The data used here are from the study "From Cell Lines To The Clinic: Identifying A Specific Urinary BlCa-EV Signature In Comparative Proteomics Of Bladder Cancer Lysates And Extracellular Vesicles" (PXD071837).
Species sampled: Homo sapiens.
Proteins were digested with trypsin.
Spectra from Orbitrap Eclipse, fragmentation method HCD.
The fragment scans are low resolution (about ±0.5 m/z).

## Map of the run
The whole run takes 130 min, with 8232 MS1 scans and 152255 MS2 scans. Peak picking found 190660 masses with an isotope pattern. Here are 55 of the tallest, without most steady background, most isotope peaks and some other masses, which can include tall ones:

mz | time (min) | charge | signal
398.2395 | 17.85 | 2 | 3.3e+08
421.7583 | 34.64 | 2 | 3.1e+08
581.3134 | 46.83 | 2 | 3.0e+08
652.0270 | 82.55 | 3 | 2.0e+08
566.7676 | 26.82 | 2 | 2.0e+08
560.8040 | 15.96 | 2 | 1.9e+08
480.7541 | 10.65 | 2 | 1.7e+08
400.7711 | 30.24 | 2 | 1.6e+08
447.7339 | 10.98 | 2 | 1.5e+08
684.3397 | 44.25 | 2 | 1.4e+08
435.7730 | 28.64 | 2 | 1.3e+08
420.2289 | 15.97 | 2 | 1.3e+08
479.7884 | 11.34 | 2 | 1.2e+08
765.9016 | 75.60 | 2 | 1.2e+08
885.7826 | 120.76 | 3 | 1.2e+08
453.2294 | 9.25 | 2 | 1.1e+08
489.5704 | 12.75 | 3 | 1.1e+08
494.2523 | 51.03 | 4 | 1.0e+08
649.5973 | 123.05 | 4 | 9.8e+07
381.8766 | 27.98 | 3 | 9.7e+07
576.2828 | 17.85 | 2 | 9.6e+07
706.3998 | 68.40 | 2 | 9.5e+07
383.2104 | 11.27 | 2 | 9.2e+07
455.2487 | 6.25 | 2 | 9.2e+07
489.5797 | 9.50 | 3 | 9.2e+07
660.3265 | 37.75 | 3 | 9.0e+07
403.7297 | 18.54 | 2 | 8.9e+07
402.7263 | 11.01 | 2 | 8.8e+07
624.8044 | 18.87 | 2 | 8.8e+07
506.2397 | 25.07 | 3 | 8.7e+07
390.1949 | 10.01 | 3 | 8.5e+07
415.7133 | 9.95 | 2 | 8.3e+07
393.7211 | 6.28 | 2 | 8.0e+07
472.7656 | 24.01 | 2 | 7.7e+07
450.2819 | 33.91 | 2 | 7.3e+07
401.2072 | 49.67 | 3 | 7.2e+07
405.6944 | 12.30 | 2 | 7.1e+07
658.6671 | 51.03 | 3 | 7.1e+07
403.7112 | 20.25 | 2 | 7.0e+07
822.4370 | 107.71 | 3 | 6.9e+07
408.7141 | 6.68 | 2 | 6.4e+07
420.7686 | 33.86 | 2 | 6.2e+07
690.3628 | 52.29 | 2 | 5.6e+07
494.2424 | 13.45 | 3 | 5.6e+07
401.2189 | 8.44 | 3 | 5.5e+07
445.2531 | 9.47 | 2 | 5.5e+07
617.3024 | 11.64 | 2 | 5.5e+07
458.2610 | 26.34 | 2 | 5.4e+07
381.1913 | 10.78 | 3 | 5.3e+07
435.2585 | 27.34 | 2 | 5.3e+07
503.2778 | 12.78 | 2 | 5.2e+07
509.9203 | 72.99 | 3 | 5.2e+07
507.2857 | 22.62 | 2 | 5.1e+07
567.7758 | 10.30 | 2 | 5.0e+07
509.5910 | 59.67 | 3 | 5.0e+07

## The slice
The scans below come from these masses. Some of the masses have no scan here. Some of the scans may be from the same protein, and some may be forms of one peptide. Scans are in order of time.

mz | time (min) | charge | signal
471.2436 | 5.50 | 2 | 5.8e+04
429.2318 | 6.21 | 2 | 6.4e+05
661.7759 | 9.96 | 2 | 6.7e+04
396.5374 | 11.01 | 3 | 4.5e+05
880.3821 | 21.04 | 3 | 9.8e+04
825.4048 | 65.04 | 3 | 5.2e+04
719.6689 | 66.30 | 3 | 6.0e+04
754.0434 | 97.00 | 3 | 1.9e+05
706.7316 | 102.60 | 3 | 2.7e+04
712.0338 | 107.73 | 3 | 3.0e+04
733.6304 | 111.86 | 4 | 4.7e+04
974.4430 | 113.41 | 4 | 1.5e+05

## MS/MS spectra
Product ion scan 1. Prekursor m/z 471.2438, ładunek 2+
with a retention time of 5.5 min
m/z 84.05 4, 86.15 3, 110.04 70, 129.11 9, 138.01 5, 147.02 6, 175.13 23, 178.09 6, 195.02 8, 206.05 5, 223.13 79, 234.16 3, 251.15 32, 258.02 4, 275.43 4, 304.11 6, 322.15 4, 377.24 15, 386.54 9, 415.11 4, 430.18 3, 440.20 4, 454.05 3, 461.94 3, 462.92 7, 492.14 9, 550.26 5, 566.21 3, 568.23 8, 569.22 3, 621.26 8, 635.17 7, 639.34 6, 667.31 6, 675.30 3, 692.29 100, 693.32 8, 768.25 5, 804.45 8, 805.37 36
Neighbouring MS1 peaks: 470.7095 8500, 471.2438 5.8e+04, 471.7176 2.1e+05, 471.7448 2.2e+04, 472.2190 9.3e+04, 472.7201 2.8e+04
Shortlist:
1. HGSASQVQK, high
Protein: Neurofibromin (NF1, P21359)
Peak assignments:
m/z 84.05 4 unknown, 86.15 3 unknown, 110.04 70 unknown, 129.11 9 y1-H2O, 138.01 5 unknown, 147.02 6 y1, 175.13 23 unknown, 178.09 6 b2-NH3, 195.02 8 b2, 206.05 5 unknown, 223.13 79 unknown, 234.16 3 unknown, 251.15 32 unknown, 258.02 4 unknown, 275.43 4 unknown, 304.11 6 unknown, 322.15 4 unknown, 377.24 15 unknown, 386.54 9 unknown, 415.11 4 unknown, 430.18 3 unknown, 440.20 4 b5, 454.05 3 unknown, 461.94 3 unknown, 462.92 7 unknown, 492.14 9 unknown, 550.26 5 b6-H2O, 566.21 3 unknown, 568.23 8 b6, 569.22 3 b6 M+1, 621.26 8 unknown, 635.17 7 unknown, 639.34 6 a7, 667.31 6 b7, 675.30 3 unknown, 692.29 100 unknown, 693.32 8 unknown, 768.25 5 unknown, 804.45 8 y8, 805.37 36 unknown

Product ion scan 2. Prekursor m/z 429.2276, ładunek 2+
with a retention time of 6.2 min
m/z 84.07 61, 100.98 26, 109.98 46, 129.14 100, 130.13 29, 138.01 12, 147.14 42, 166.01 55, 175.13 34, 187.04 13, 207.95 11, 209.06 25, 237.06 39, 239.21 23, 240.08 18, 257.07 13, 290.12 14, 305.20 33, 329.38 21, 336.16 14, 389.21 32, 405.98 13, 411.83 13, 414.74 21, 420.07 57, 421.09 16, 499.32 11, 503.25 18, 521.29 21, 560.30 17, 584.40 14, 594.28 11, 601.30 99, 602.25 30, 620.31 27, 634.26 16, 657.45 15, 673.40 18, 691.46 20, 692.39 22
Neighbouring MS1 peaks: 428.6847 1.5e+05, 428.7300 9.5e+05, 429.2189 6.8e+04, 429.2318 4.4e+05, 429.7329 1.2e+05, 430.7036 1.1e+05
Shortlist:
1. KQPDVDR, fairly high
Protein: Microtubule-actin cross-linking factor 1, isoforms 1/2/3/4/5 (MACF1, Q9UPN3)
Peak assignments:
m/z 84.07 61 unknown, 100.98 26 a1, 109.98 46 unknown, 129.14 100 unknown, 130.13 29 unknown, 138.01 12 unknown, 147.14 42 unknown, 166.01 55 unknown, 175.13 34 y1, 187.04 13 unknown, 207.95 11 unknown, 209.06 25 unknown, 237.06 39 unknown, 239.21 23 b2-H2O, 240.08 18 unknown, 257.07 13 b2, 290.12 14 y2, 305.20 33 unknown, 329.38 21 unknown, 336.16 14 b3-H2O, 389.21 32 y3, 405.98 13 unknown, 411.83 13 unknown, 414.74 21 unknown, 420.07 57 parent-H2O 2+, 421.09 16 unknown, 499.32 11 unknown, 503.25 18 unknown, 521.29 21 unknown, 560.30 17 unknown, 584.40 14 unknown, 594.28 11 unknown, 601.30 99 y5, 602.25 30 y5 M+1, 620.31 27 unknown, 634.26 16 unknown, 657.45 15 unknown, 673.40 18 unknown, 691.46 20 unknown, 692.39 22 unknown

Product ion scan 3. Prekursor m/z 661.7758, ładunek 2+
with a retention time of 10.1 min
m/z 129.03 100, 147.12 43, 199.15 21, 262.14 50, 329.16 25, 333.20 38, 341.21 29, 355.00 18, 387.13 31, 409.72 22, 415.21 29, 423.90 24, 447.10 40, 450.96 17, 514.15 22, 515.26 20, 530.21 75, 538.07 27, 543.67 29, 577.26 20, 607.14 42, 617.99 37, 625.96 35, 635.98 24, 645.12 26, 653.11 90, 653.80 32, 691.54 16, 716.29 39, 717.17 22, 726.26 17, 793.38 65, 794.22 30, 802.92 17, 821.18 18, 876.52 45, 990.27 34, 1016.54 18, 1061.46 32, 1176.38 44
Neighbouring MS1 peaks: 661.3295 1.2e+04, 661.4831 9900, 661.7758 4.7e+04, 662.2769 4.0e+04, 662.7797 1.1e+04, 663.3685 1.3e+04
Shortlist:
1. REEDWC[Carbamidomethyl]GGADK, high
Protein: Triple functional domain protein (TRIO, O75962)
Peak assignments:
m/z 129.03 100 a1 or y1-H2O, 147.12 43 y1, 199.15 21 unknown, 262.14 50 y2, 329.16 25 unknown, 333.20 38 y3, 341.21 29 unknown, 355.00 18 unknown, 387.13 31 a3, 409.72 22 unknown, 415.21 29 b3, 423.90 24 unknown, 447.10 40 y5, 450.96 17 unknown, 514.15 22 unknown, 515.26 20 unknown, 530.21 75 b4, 538.07 27 unknown, 543.67 29 unknown, 577.26 20 unknown, 607.14 42 y6, 617.99 37 unknown, 625.96 35 unknown, 635.98 24 unknown, 645.12 26 unknown, 653.11 90 parent-H2O 2+, 653.80 32 unknown, 691.54 16 unknown, 716.29 39 b5, 717.17 22 b5 M+1, 726.26 17 unknown, 793.38 65 y7, 794.22 30 y7 M+1, 802.92 17 unknown, 821.18 18 unknown, 876.52 45 unknown, 990.27 34 b8, 1016.54 18 unknown, 1061.46 32 b9, 1176.38 44 b10

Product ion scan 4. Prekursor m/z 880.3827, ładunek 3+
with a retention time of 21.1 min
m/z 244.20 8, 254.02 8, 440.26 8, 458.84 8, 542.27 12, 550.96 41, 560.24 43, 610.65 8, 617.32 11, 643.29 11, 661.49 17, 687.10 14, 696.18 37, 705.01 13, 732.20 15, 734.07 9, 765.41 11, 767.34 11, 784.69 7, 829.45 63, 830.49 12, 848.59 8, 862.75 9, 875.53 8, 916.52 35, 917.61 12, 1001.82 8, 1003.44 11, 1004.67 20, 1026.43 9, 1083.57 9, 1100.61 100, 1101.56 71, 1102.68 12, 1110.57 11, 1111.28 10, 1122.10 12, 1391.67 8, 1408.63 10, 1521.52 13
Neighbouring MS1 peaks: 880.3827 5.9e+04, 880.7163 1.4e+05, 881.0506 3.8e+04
Shortlist:
1. SSSSASQSNHSC[Carbamidomethyl]TSMPSSPATPASGTK, fairly high
Protein: Microtubule-actin cross-linking factor 1, isoforms 1/2/3/4/5 (MACF1, Q9UPN3)
Peak assignments:
m/z 244.20 8 b3-H2O, 254.02 8 unknown, 440.26 8 unknown, 458.84 8 y10 2+, 542.27 12 y6-H2O, 550.96 41 y12 2+, 560.24 43 y6, 610.65 8 b12 2+, 617.32 11 b7-H2O, 643.29 11 y7-H2O, 661.49 17 y7 or b13 2+, 687.10 14 unknown, 696.18 37 b14-H2O 2+ or b14-NH3 2+, 705.01 13 b14 2+, 732.20 15 y8, 734.07 9 unknown, 765.41 11 unknown, 767.34 11 unknown, 784.69 7 unknown, 829.45 63 y9, 830.49 12 y9 M+1, 848.59 8 unknown, 862.75 9 b17 2+, 875.53 8 unknown, 916.52 35 y10, 917.61 12 y10 M+1, 1001.82 8 unknown, 1003.44 11 y11, 1004.67 20 unknown, 1026.43 9 unknown, 1083.57 9 y12-NH3, 1100.61 100 y12, 1101.56 71 y12 M+1, 1102.68 12 unknown, 1110.57 11 y22 2+, 1111.28 10 unknown, 1122.10 12 unknown, 1391.67 8 b14-NH3, 1408.63 10 b14, 1521.52 13 b15-H2O

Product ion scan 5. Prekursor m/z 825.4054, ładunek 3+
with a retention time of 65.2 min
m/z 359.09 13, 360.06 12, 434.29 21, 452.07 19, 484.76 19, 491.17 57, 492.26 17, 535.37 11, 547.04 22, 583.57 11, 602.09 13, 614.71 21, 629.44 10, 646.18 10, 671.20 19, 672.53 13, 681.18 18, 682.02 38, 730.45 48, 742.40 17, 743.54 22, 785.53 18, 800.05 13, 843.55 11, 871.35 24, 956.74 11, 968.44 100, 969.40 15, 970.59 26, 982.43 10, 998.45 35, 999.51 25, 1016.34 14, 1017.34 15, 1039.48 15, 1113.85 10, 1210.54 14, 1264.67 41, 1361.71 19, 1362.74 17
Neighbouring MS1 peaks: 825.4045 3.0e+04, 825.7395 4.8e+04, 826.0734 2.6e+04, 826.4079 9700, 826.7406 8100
Shortlist:
1. MSGTSTPGPSLPPPGAAPEAGPSAPSR, fairly high
Protein: Triple functional domain protein (TRIO, O75962)
Peak assignments:
m/z 359.09 13 b4-H2O or y3, 360.06 12 unknown, 434.29 21 unknown, 452.07 19 unknown, 484.76 19 y10 2+, 491.17 57 unknown, 492.26 17 unknown, 535.37 11 unknown, 547.04 22 unknown, 583.57 11 unknown, 602.09 13 unknown, 614.71 21 unknown, 629.44 10 unknown, 646.18 10 unknown, 671.20 19 y7, 672.53 13 y15-H2O 2+, 681.18 18 y15 2+, 682.02 38 unknown, 730.45 48 unknown, 742.40 17 y8, 743.54 22 unknown, 785.53 18 unknown, 800.05 13 unknown, 843.55 11 unknown, 871.35 24 y9, 956.74 11 unknown, 968.44 100 y10, 969.40 15 y10 M+1, 970.59 26 b22-H2O 2+, 982.43 10 unknown, 998.45 35 b11-H2O, 999.51 25 b11-H2O M+1, 1016.34 14 b11, 1017.34 15 unknown, 1039.48 15 y11, 1113.85 10 unknown, 1210.54 14 b13, 1264.67 41 y14, 1361.71 19 y15, 1362.74 17 y15 M+1

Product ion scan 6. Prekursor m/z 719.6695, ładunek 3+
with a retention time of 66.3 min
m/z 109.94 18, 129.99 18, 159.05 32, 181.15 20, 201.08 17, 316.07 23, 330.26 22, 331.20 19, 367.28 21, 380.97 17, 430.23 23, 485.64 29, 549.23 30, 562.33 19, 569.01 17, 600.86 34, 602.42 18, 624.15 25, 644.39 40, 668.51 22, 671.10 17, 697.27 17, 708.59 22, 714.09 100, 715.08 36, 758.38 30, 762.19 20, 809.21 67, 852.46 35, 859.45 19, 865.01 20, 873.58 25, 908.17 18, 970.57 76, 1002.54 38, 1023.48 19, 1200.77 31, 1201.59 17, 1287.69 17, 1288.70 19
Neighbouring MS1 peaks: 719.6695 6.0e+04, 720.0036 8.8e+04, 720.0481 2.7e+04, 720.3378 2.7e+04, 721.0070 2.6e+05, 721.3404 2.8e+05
Shortlist:
1. QPSVETLDSPTGSHVEWC[Carbamidomethyl]K, fairly high
Protein: Phosphatidylinositol-3-phosphate phosphatase MTMR1 (MTMR1, Q13613)
Peak assignments:
m/z 109.94 18 imm(H), 129.99 18 y1-NH3, 159.05 32 imm(W), 181.15 20 unknown, 201.08 17 unknown, 316.07 23 unknown, 330.26 22 unknown, 331.20 19 unknown, 367.28 21 unknown, 380.97 17 unknown, 430.23 23 unknown, 485.64 29 unknown, 549.23 30 unknown, 562.33 19 unknown, 569.01 17 unknown, 600.86 34 y10 2+, 602.42 18 unknown, 624.15 25 unknown, 644.39 40 y11 2+, 668.51 22 unknown, 671.10 17 unknown, 697.27 17 unknown, 708.59 22 unknown, 714.09 100 parent-H2O 3+, 715.08 36 unknown, 758.38 30 y13 2+, 762.19 20 unknown, 809.21 67 y14 2+, 852.46 35 b8-H2O, 859.45 19 unknown, 865.01 20 unknown, 873.58 25 y15 2+, 908.17 18 unknown, 970.57 76 unknown, 1002.54 38 y8, 1023.48 19 unknown, 1200.77 31 y10, 1201.59 17 y10 M+1, 1287.69 17 y11, 1288.70 19 unknown

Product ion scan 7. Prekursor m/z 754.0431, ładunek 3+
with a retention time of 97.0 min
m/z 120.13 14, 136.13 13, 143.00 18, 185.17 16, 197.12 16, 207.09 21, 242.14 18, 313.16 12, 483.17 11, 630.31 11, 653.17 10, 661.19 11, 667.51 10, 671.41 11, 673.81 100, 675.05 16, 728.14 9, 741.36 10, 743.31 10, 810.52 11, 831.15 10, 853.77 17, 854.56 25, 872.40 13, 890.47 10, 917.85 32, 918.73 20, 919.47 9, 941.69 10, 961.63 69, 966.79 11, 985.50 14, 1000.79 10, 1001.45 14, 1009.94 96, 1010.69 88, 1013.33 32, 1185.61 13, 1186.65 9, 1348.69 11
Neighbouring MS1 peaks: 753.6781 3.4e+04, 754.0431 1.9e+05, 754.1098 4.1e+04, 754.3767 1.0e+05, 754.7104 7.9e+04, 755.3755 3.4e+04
Shortlist:
1. AAVPSGASTGIYEALELRDN[Ammonia-loss]DK, medium
Protein: Alpha-enolase (ENO1, P06733), if the peptide is right
Peak assignments:
m/z 120.13 14 unknown, 136.13 13 imm(Y), 143.00 18 b2, 185.17 16 unknown, 197.12 16 unknown, 207.09 21 unknown, 242.14 18 b3, 313.16 12 unknown, 483.17 11 b6, 630.31 11 y5, 653.17 10 unknown, 661.19 11 unknown, 667.51 10 unknown, 671.41 11 unknown, 673.81 100 y19 3+, 675.05 16 unknown, 728.14 9 unknown, 741.36 10 unknown, 743.31 10 y6, 810.52 11 y14 2+, 831.15 10 unknown, 853.77 17 y15 2+, 854.56 25 unknown, 872.40 13 y7, 890.47 10 unknown, 917.85 32 y17 2+, 918.73 20 unknown, 919.47 9 unknown, 941.69 10 unknown, 961.63 69 y18 2+, 966.79 11 unknown, 985.50 14 y8, 1000.79 10 unknown, 1001.45 14 y19-NH3 2+ or y19-H2O 2+, 1009.94 96 y19 2+, 1010.69 88 unknown, 1013.33 32 unknown, 1185.61 13 y10, 1186.65 9 y10 M+1, 1348.69 11 y11

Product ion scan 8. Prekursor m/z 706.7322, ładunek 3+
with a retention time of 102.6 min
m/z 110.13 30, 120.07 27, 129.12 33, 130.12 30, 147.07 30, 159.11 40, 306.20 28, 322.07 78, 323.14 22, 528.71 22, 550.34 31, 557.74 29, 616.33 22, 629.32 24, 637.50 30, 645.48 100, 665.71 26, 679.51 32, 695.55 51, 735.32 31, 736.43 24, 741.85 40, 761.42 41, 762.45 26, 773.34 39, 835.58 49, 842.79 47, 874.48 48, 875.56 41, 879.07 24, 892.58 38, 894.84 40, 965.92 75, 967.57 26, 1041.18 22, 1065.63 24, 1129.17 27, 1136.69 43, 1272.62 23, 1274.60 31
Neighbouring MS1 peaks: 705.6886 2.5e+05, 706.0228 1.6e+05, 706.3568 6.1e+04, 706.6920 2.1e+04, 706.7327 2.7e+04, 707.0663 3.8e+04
Shortlist:
1. IAHLDLKPENILVDESLAK, high
Protein: Triple functional domain protein (TRIO, O75962)
Peak assignments:
m/z 110.13 30 imm(H), 120.07 27 unknown, 129.12 33 y1-H2O, 130.12 30 unknown, 147.07 30 y1, 159.11 40 unknown, 306.20 28 unknown, 322.07 78 b3, 323.14 22 unknown, 528.71 22 unknown, 550.34 31 b5, 557.74 29 b10-H2O 2+ or b10-NH3 2+, 616.33 22 y11 2+, 629.32 24 unknown, 637.50 30 unknown, 645.48 100 y17 3+, 665.71 26 unknown, 679.51 32 b12 2+, 695.55 51 unknown, 735.32 31 unknown, 736.43 24 unknown, 741.85 40 unknown, 761.42 41 y7, 762.45 26 y7 M+1, 773.34 39 unknown, 835.58 49 unknown, 842.79 47 y15 2+, 874.48 48 y8, 875.56 41 unknown, 879.07 24 unknown, 892.58 38 unknown, 894.84 40 b16 2+, 965.92 75 unknown, 967.57 26 y17 2+, 1041.18 22 unknown, 1065.63 24 unknown, 1129.17 27 unknown, 1136.69 43 unknown, 1272.62 23 unknown, 1274.60 31 unknown

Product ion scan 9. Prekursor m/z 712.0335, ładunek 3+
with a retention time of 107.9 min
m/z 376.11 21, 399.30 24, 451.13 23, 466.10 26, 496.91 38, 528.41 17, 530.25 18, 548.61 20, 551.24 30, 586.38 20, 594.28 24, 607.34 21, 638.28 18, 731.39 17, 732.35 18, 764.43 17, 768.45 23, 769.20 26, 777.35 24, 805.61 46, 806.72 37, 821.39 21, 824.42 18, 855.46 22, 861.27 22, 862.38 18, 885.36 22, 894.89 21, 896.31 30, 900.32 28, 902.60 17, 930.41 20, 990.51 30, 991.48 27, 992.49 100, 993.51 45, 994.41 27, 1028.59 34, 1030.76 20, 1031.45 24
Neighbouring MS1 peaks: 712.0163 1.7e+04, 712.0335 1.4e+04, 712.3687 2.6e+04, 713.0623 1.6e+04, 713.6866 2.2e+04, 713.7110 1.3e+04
Shortlist:
1. EFLPTSWSPVGAGPTPSLYK, fairly high
Protein: RNA polymerase II-associated protein 1 (RPAP1, Q9BWH6)
Peak assignments:
m/z 376.11 21 unknown, 399.30 24 unknown, 451.13 23 unknown, 466.10 26 unknown, 496.91 38 unknown, 528.41 17 unknown, 530.25 18 unknown, 548.61 20 unknown, 551.24 30 unknown, 586.38 20 unknown, 594.28 24 y12 2+, 607.34 21 y5, 638.28 18 unknown, 731.39 17 unknown, 732.35 18 unknown, 764.43 17 b15 2+, 768.45 23 unknown, 769.20 26 unknown, 777.35 24 unknown, 805.61 46 y7, 806.72 37 unknown, 821.39 21 unknown, 824.42 18 y16 2+, 855.46 22 unknown, 861.27 22 b7, 862.38 18 unknown, 885.36 22 unknown, 894.89 21 unknown, 896.31 30 unknown, 900.32 28 unknown, 902.60 17 unknown, 930.41 20 b8-H2O, 990.51 30 y10, 991.48 27 unknown, 992.49 100 unknown, 993.51 45 unknown, 994.41 27 unknown, 1028.59 34 unknown, 1030.76 20 unknown, 1031.45 24 unknown

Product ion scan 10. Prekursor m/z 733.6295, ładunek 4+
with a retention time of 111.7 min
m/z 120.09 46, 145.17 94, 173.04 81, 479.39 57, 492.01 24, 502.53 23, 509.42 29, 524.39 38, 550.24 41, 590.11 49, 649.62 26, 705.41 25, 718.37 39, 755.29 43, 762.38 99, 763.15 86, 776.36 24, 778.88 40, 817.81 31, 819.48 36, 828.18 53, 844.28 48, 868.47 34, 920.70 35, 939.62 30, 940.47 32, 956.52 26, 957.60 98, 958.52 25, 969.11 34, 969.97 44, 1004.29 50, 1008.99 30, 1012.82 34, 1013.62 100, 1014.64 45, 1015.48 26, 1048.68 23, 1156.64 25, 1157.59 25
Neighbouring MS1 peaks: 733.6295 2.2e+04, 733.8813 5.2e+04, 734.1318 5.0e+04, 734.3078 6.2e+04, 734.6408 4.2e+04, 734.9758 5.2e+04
Shortlist:
1. TAVDQHLGPGAMVMPQAASLHAVVVEFR, fairly high
Protein: Protein arginine N-methyltransferase 7 (PRMT7, Q9NVM4)
Peak assignments:
m/z 120.09 46 imm(F), 145.17 94 a2, 173.04 81 b2, 479.39 57 unknown, 492.01 24 unknown, 502.53 23 unknown, 509.42 29 unknown, 524.39 38 b11 2+, 550.24 41 y4, 590.11 49 b12 2+, 649.62 26 y5 or y12 2+, 705.41 25 unknown, 718.37 39 unknown, 755.29 43 unknown, 762.38 99 y14 2+, 763.15 86 unknown, 776.36 24 unknown, 778.88 40 unknown, 817.81 31 b16 2+, 819.48 36 y7, 828.18 53 y15 2+, 844.28 48 unknown, 868.47 34 unknown, 920.70 35 y26 3+, 939.62 30 y8-NH3, 940.47 32 unknown, 956.52 26 y8, 957.60 98 unknown, 958.52 25 unknown, 969.11 34 unknown, 969.97 44 unknown, 1004.29 50 unknown, 1008.99 30 unknown, 1012.82 34 unknown, 1013.62 100 unknown, 1014.64 45 unknown, 1015.48 26 unknown, 1048.68 23 unknown, 1156.64 25 y10, 1157.59 25 unknown

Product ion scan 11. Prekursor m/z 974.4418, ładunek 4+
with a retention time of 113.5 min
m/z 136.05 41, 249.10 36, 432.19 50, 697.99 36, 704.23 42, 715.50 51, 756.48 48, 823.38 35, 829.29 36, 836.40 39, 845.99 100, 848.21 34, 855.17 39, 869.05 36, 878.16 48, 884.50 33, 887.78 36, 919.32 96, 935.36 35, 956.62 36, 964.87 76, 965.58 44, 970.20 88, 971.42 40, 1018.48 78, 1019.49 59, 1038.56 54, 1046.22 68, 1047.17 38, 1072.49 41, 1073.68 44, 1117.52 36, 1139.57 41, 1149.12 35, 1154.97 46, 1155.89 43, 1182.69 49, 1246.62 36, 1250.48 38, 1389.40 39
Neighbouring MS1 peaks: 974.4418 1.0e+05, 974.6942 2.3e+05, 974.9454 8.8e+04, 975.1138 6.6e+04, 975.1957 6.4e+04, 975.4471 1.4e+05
Shortlist:
1. RDDSNESDVVESLDEIYHTGTFAQIHEMQDLGDK as its M+1 isotope, fairly high
Protein: Lon protease homolog, mitochondrial (LONP1, P36776)
Peak assignments:
m/z 136.05 41 imm(Y), 249.10 36 unknown, 432.19 50 y4, 697.99 36 y18 3+, 704.23 42 unknown, 715.50 51 unknown, 756.48 48 unknown, 823.38 35 unknown, 829.29 36 unknown, 836.40 39 unknown, 845.99 100 b15 2+, 848.21 34 unknown, 855.17 39 unknown, 869.05 36 unknown, 878.16 48 unknown, 884.50 33 unknown, 887.78 36 unknown, 919.32 96 b8, 935.36 35 y8, 956.62 36 unknown, 964.87 76 y17 2+, 965.58 44 unknown, 970.20 88 unknown, 971.42 40 unknown, 1018.48 78 b9, 1019.49 59 b9 M+1, 1038.56 54 unknown, 1046.22 68 y18 2+, 1047.17 38 unknown, 1072.49 41 y9, 1073.68 44 unknown, 1117.52 36 b10, 1139.57 41 unknown, 1149.12 35 unknown, 1154.97 46 b30 3+, 1155.89 43 unknown, 1182.69 49 unknown, 1246.62 36 unknown, 1250.48 38 unknown, 1389.40 39 y24 2+

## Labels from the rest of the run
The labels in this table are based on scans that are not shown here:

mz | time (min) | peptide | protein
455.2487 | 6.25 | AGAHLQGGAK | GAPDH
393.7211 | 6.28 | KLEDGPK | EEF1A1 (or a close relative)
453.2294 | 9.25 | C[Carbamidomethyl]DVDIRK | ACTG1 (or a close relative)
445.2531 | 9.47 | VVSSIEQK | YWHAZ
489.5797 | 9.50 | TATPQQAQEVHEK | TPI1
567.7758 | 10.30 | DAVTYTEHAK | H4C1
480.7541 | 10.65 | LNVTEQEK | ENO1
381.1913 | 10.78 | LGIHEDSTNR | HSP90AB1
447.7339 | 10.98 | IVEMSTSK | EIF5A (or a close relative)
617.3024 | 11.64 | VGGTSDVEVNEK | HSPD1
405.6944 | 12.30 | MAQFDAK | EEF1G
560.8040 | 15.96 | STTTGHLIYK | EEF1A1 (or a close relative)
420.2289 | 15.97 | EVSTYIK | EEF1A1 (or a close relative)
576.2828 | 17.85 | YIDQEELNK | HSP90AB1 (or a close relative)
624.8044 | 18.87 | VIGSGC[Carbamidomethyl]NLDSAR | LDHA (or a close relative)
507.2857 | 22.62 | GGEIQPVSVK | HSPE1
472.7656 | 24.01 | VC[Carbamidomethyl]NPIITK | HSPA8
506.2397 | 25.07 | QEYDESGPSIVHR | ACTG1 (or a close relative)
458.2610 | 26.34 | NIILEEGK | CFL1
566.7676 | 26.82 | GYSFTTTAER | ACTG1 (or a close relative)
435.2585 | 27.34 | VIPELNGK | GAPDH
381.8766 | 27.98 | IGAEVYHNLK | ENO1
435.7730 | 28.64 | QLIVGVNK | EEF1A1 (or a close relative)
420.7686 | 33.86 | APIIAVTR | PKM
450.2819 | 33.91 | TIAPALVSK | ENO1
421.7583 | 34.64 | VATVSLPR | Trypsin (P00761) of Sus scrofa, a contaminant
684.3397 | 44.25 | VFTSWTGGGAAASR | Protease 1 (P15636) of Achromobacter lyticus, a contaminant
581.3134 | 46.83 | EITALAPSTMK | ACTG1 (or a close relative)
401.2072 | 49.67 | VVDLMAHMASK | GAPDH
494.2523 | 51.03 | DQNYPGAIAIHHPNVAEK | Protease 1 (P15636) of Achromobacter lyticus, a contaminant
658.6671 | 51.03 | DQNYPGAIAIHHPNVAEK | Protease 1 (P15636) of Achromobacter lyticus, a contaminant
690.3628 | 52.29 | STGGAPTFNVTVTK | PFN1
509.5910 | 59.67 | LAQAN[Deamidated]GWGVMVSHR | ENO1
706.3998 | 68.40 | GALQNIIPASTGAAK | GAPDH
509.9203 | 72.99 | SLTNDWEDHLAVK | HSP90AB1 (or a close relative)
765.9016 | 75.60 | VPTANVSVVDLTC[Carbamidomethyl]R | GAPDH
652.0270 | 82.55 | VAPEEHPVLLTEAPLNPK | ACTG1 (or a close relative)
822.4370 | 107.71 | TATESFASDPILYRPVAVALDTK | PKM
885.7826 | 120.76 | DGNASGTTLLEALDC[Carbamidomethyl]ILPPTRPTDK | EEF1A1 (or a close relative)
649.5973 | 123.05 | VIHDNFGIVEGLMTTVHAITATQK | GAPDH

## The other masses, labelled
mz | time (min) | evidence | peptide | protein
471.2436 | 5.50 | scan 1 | HGSASQVQK | NF1
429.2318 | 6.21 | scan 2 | KQPDVDR | MACF1
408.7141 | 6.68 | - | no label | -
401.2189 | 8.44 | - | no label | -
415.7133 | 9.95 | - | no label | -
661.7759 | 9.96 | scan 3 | REEDWC[Carbamidomethyl]GGADK | TRIO
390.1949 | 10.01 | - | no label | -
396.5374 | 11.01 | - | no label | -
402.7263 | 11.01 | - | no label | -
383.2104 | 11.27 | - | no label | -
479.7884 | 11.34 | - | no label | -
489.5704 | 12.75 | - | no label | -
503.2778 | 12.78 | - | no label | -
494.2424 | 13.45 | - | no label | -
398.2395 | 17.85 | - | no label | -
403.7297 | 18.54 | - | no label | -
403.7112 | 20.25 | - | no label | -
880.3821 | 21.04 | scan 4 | SSSSASQSNHSC[Carbamidomethyl]TSMPSSPATPASGTK | MACF1
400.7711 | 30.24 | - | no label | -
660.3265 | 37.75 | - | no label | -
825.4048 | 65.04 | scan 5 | MSGTSTPGPSLPPPGAAPEAGPSAPSR | TRIO
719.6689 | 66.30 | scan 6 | QPSVETLDSPTGSHVEWC[Carbamidomethyl]K | MTMR1
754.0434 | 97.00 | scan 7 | AAVPSGASTGIYEALELRDN[Ammonia-loss]DK (uncertain) | ENO1, if the peptide is right
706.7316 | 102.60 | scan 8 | IAHLDLKPENILVDESLAK | TRIO
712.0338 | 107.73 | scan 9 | EFLPTSWSPVGAGPTPSLYK | RPAP1
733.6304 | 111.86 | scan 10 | TAVDQHLGPGAMVMPQAASLHAVVVEFR | PRMT7
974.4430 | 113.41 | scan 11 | RDDSNESDVVESLDEIYHTGTFAQIHEMQDLGDK as its M+1 isotope | LONP1

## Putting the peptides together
- Scans 2 and 4: 2 peptides of Microtubule-actin cross-linking factor 1, isoforms 1/2/3/4/5 (MACF1, Q9UPN3). These scans cover residues 6933-6939 and 7234-7260 of its 7388 residues.
- Scans 3, 5 and 8: 3 peptides of Triple functional domain protein (TRIO, O75962). These scans cover residues 1036-1046, 2366-2392 and 2911-2929 of its 3097 residues.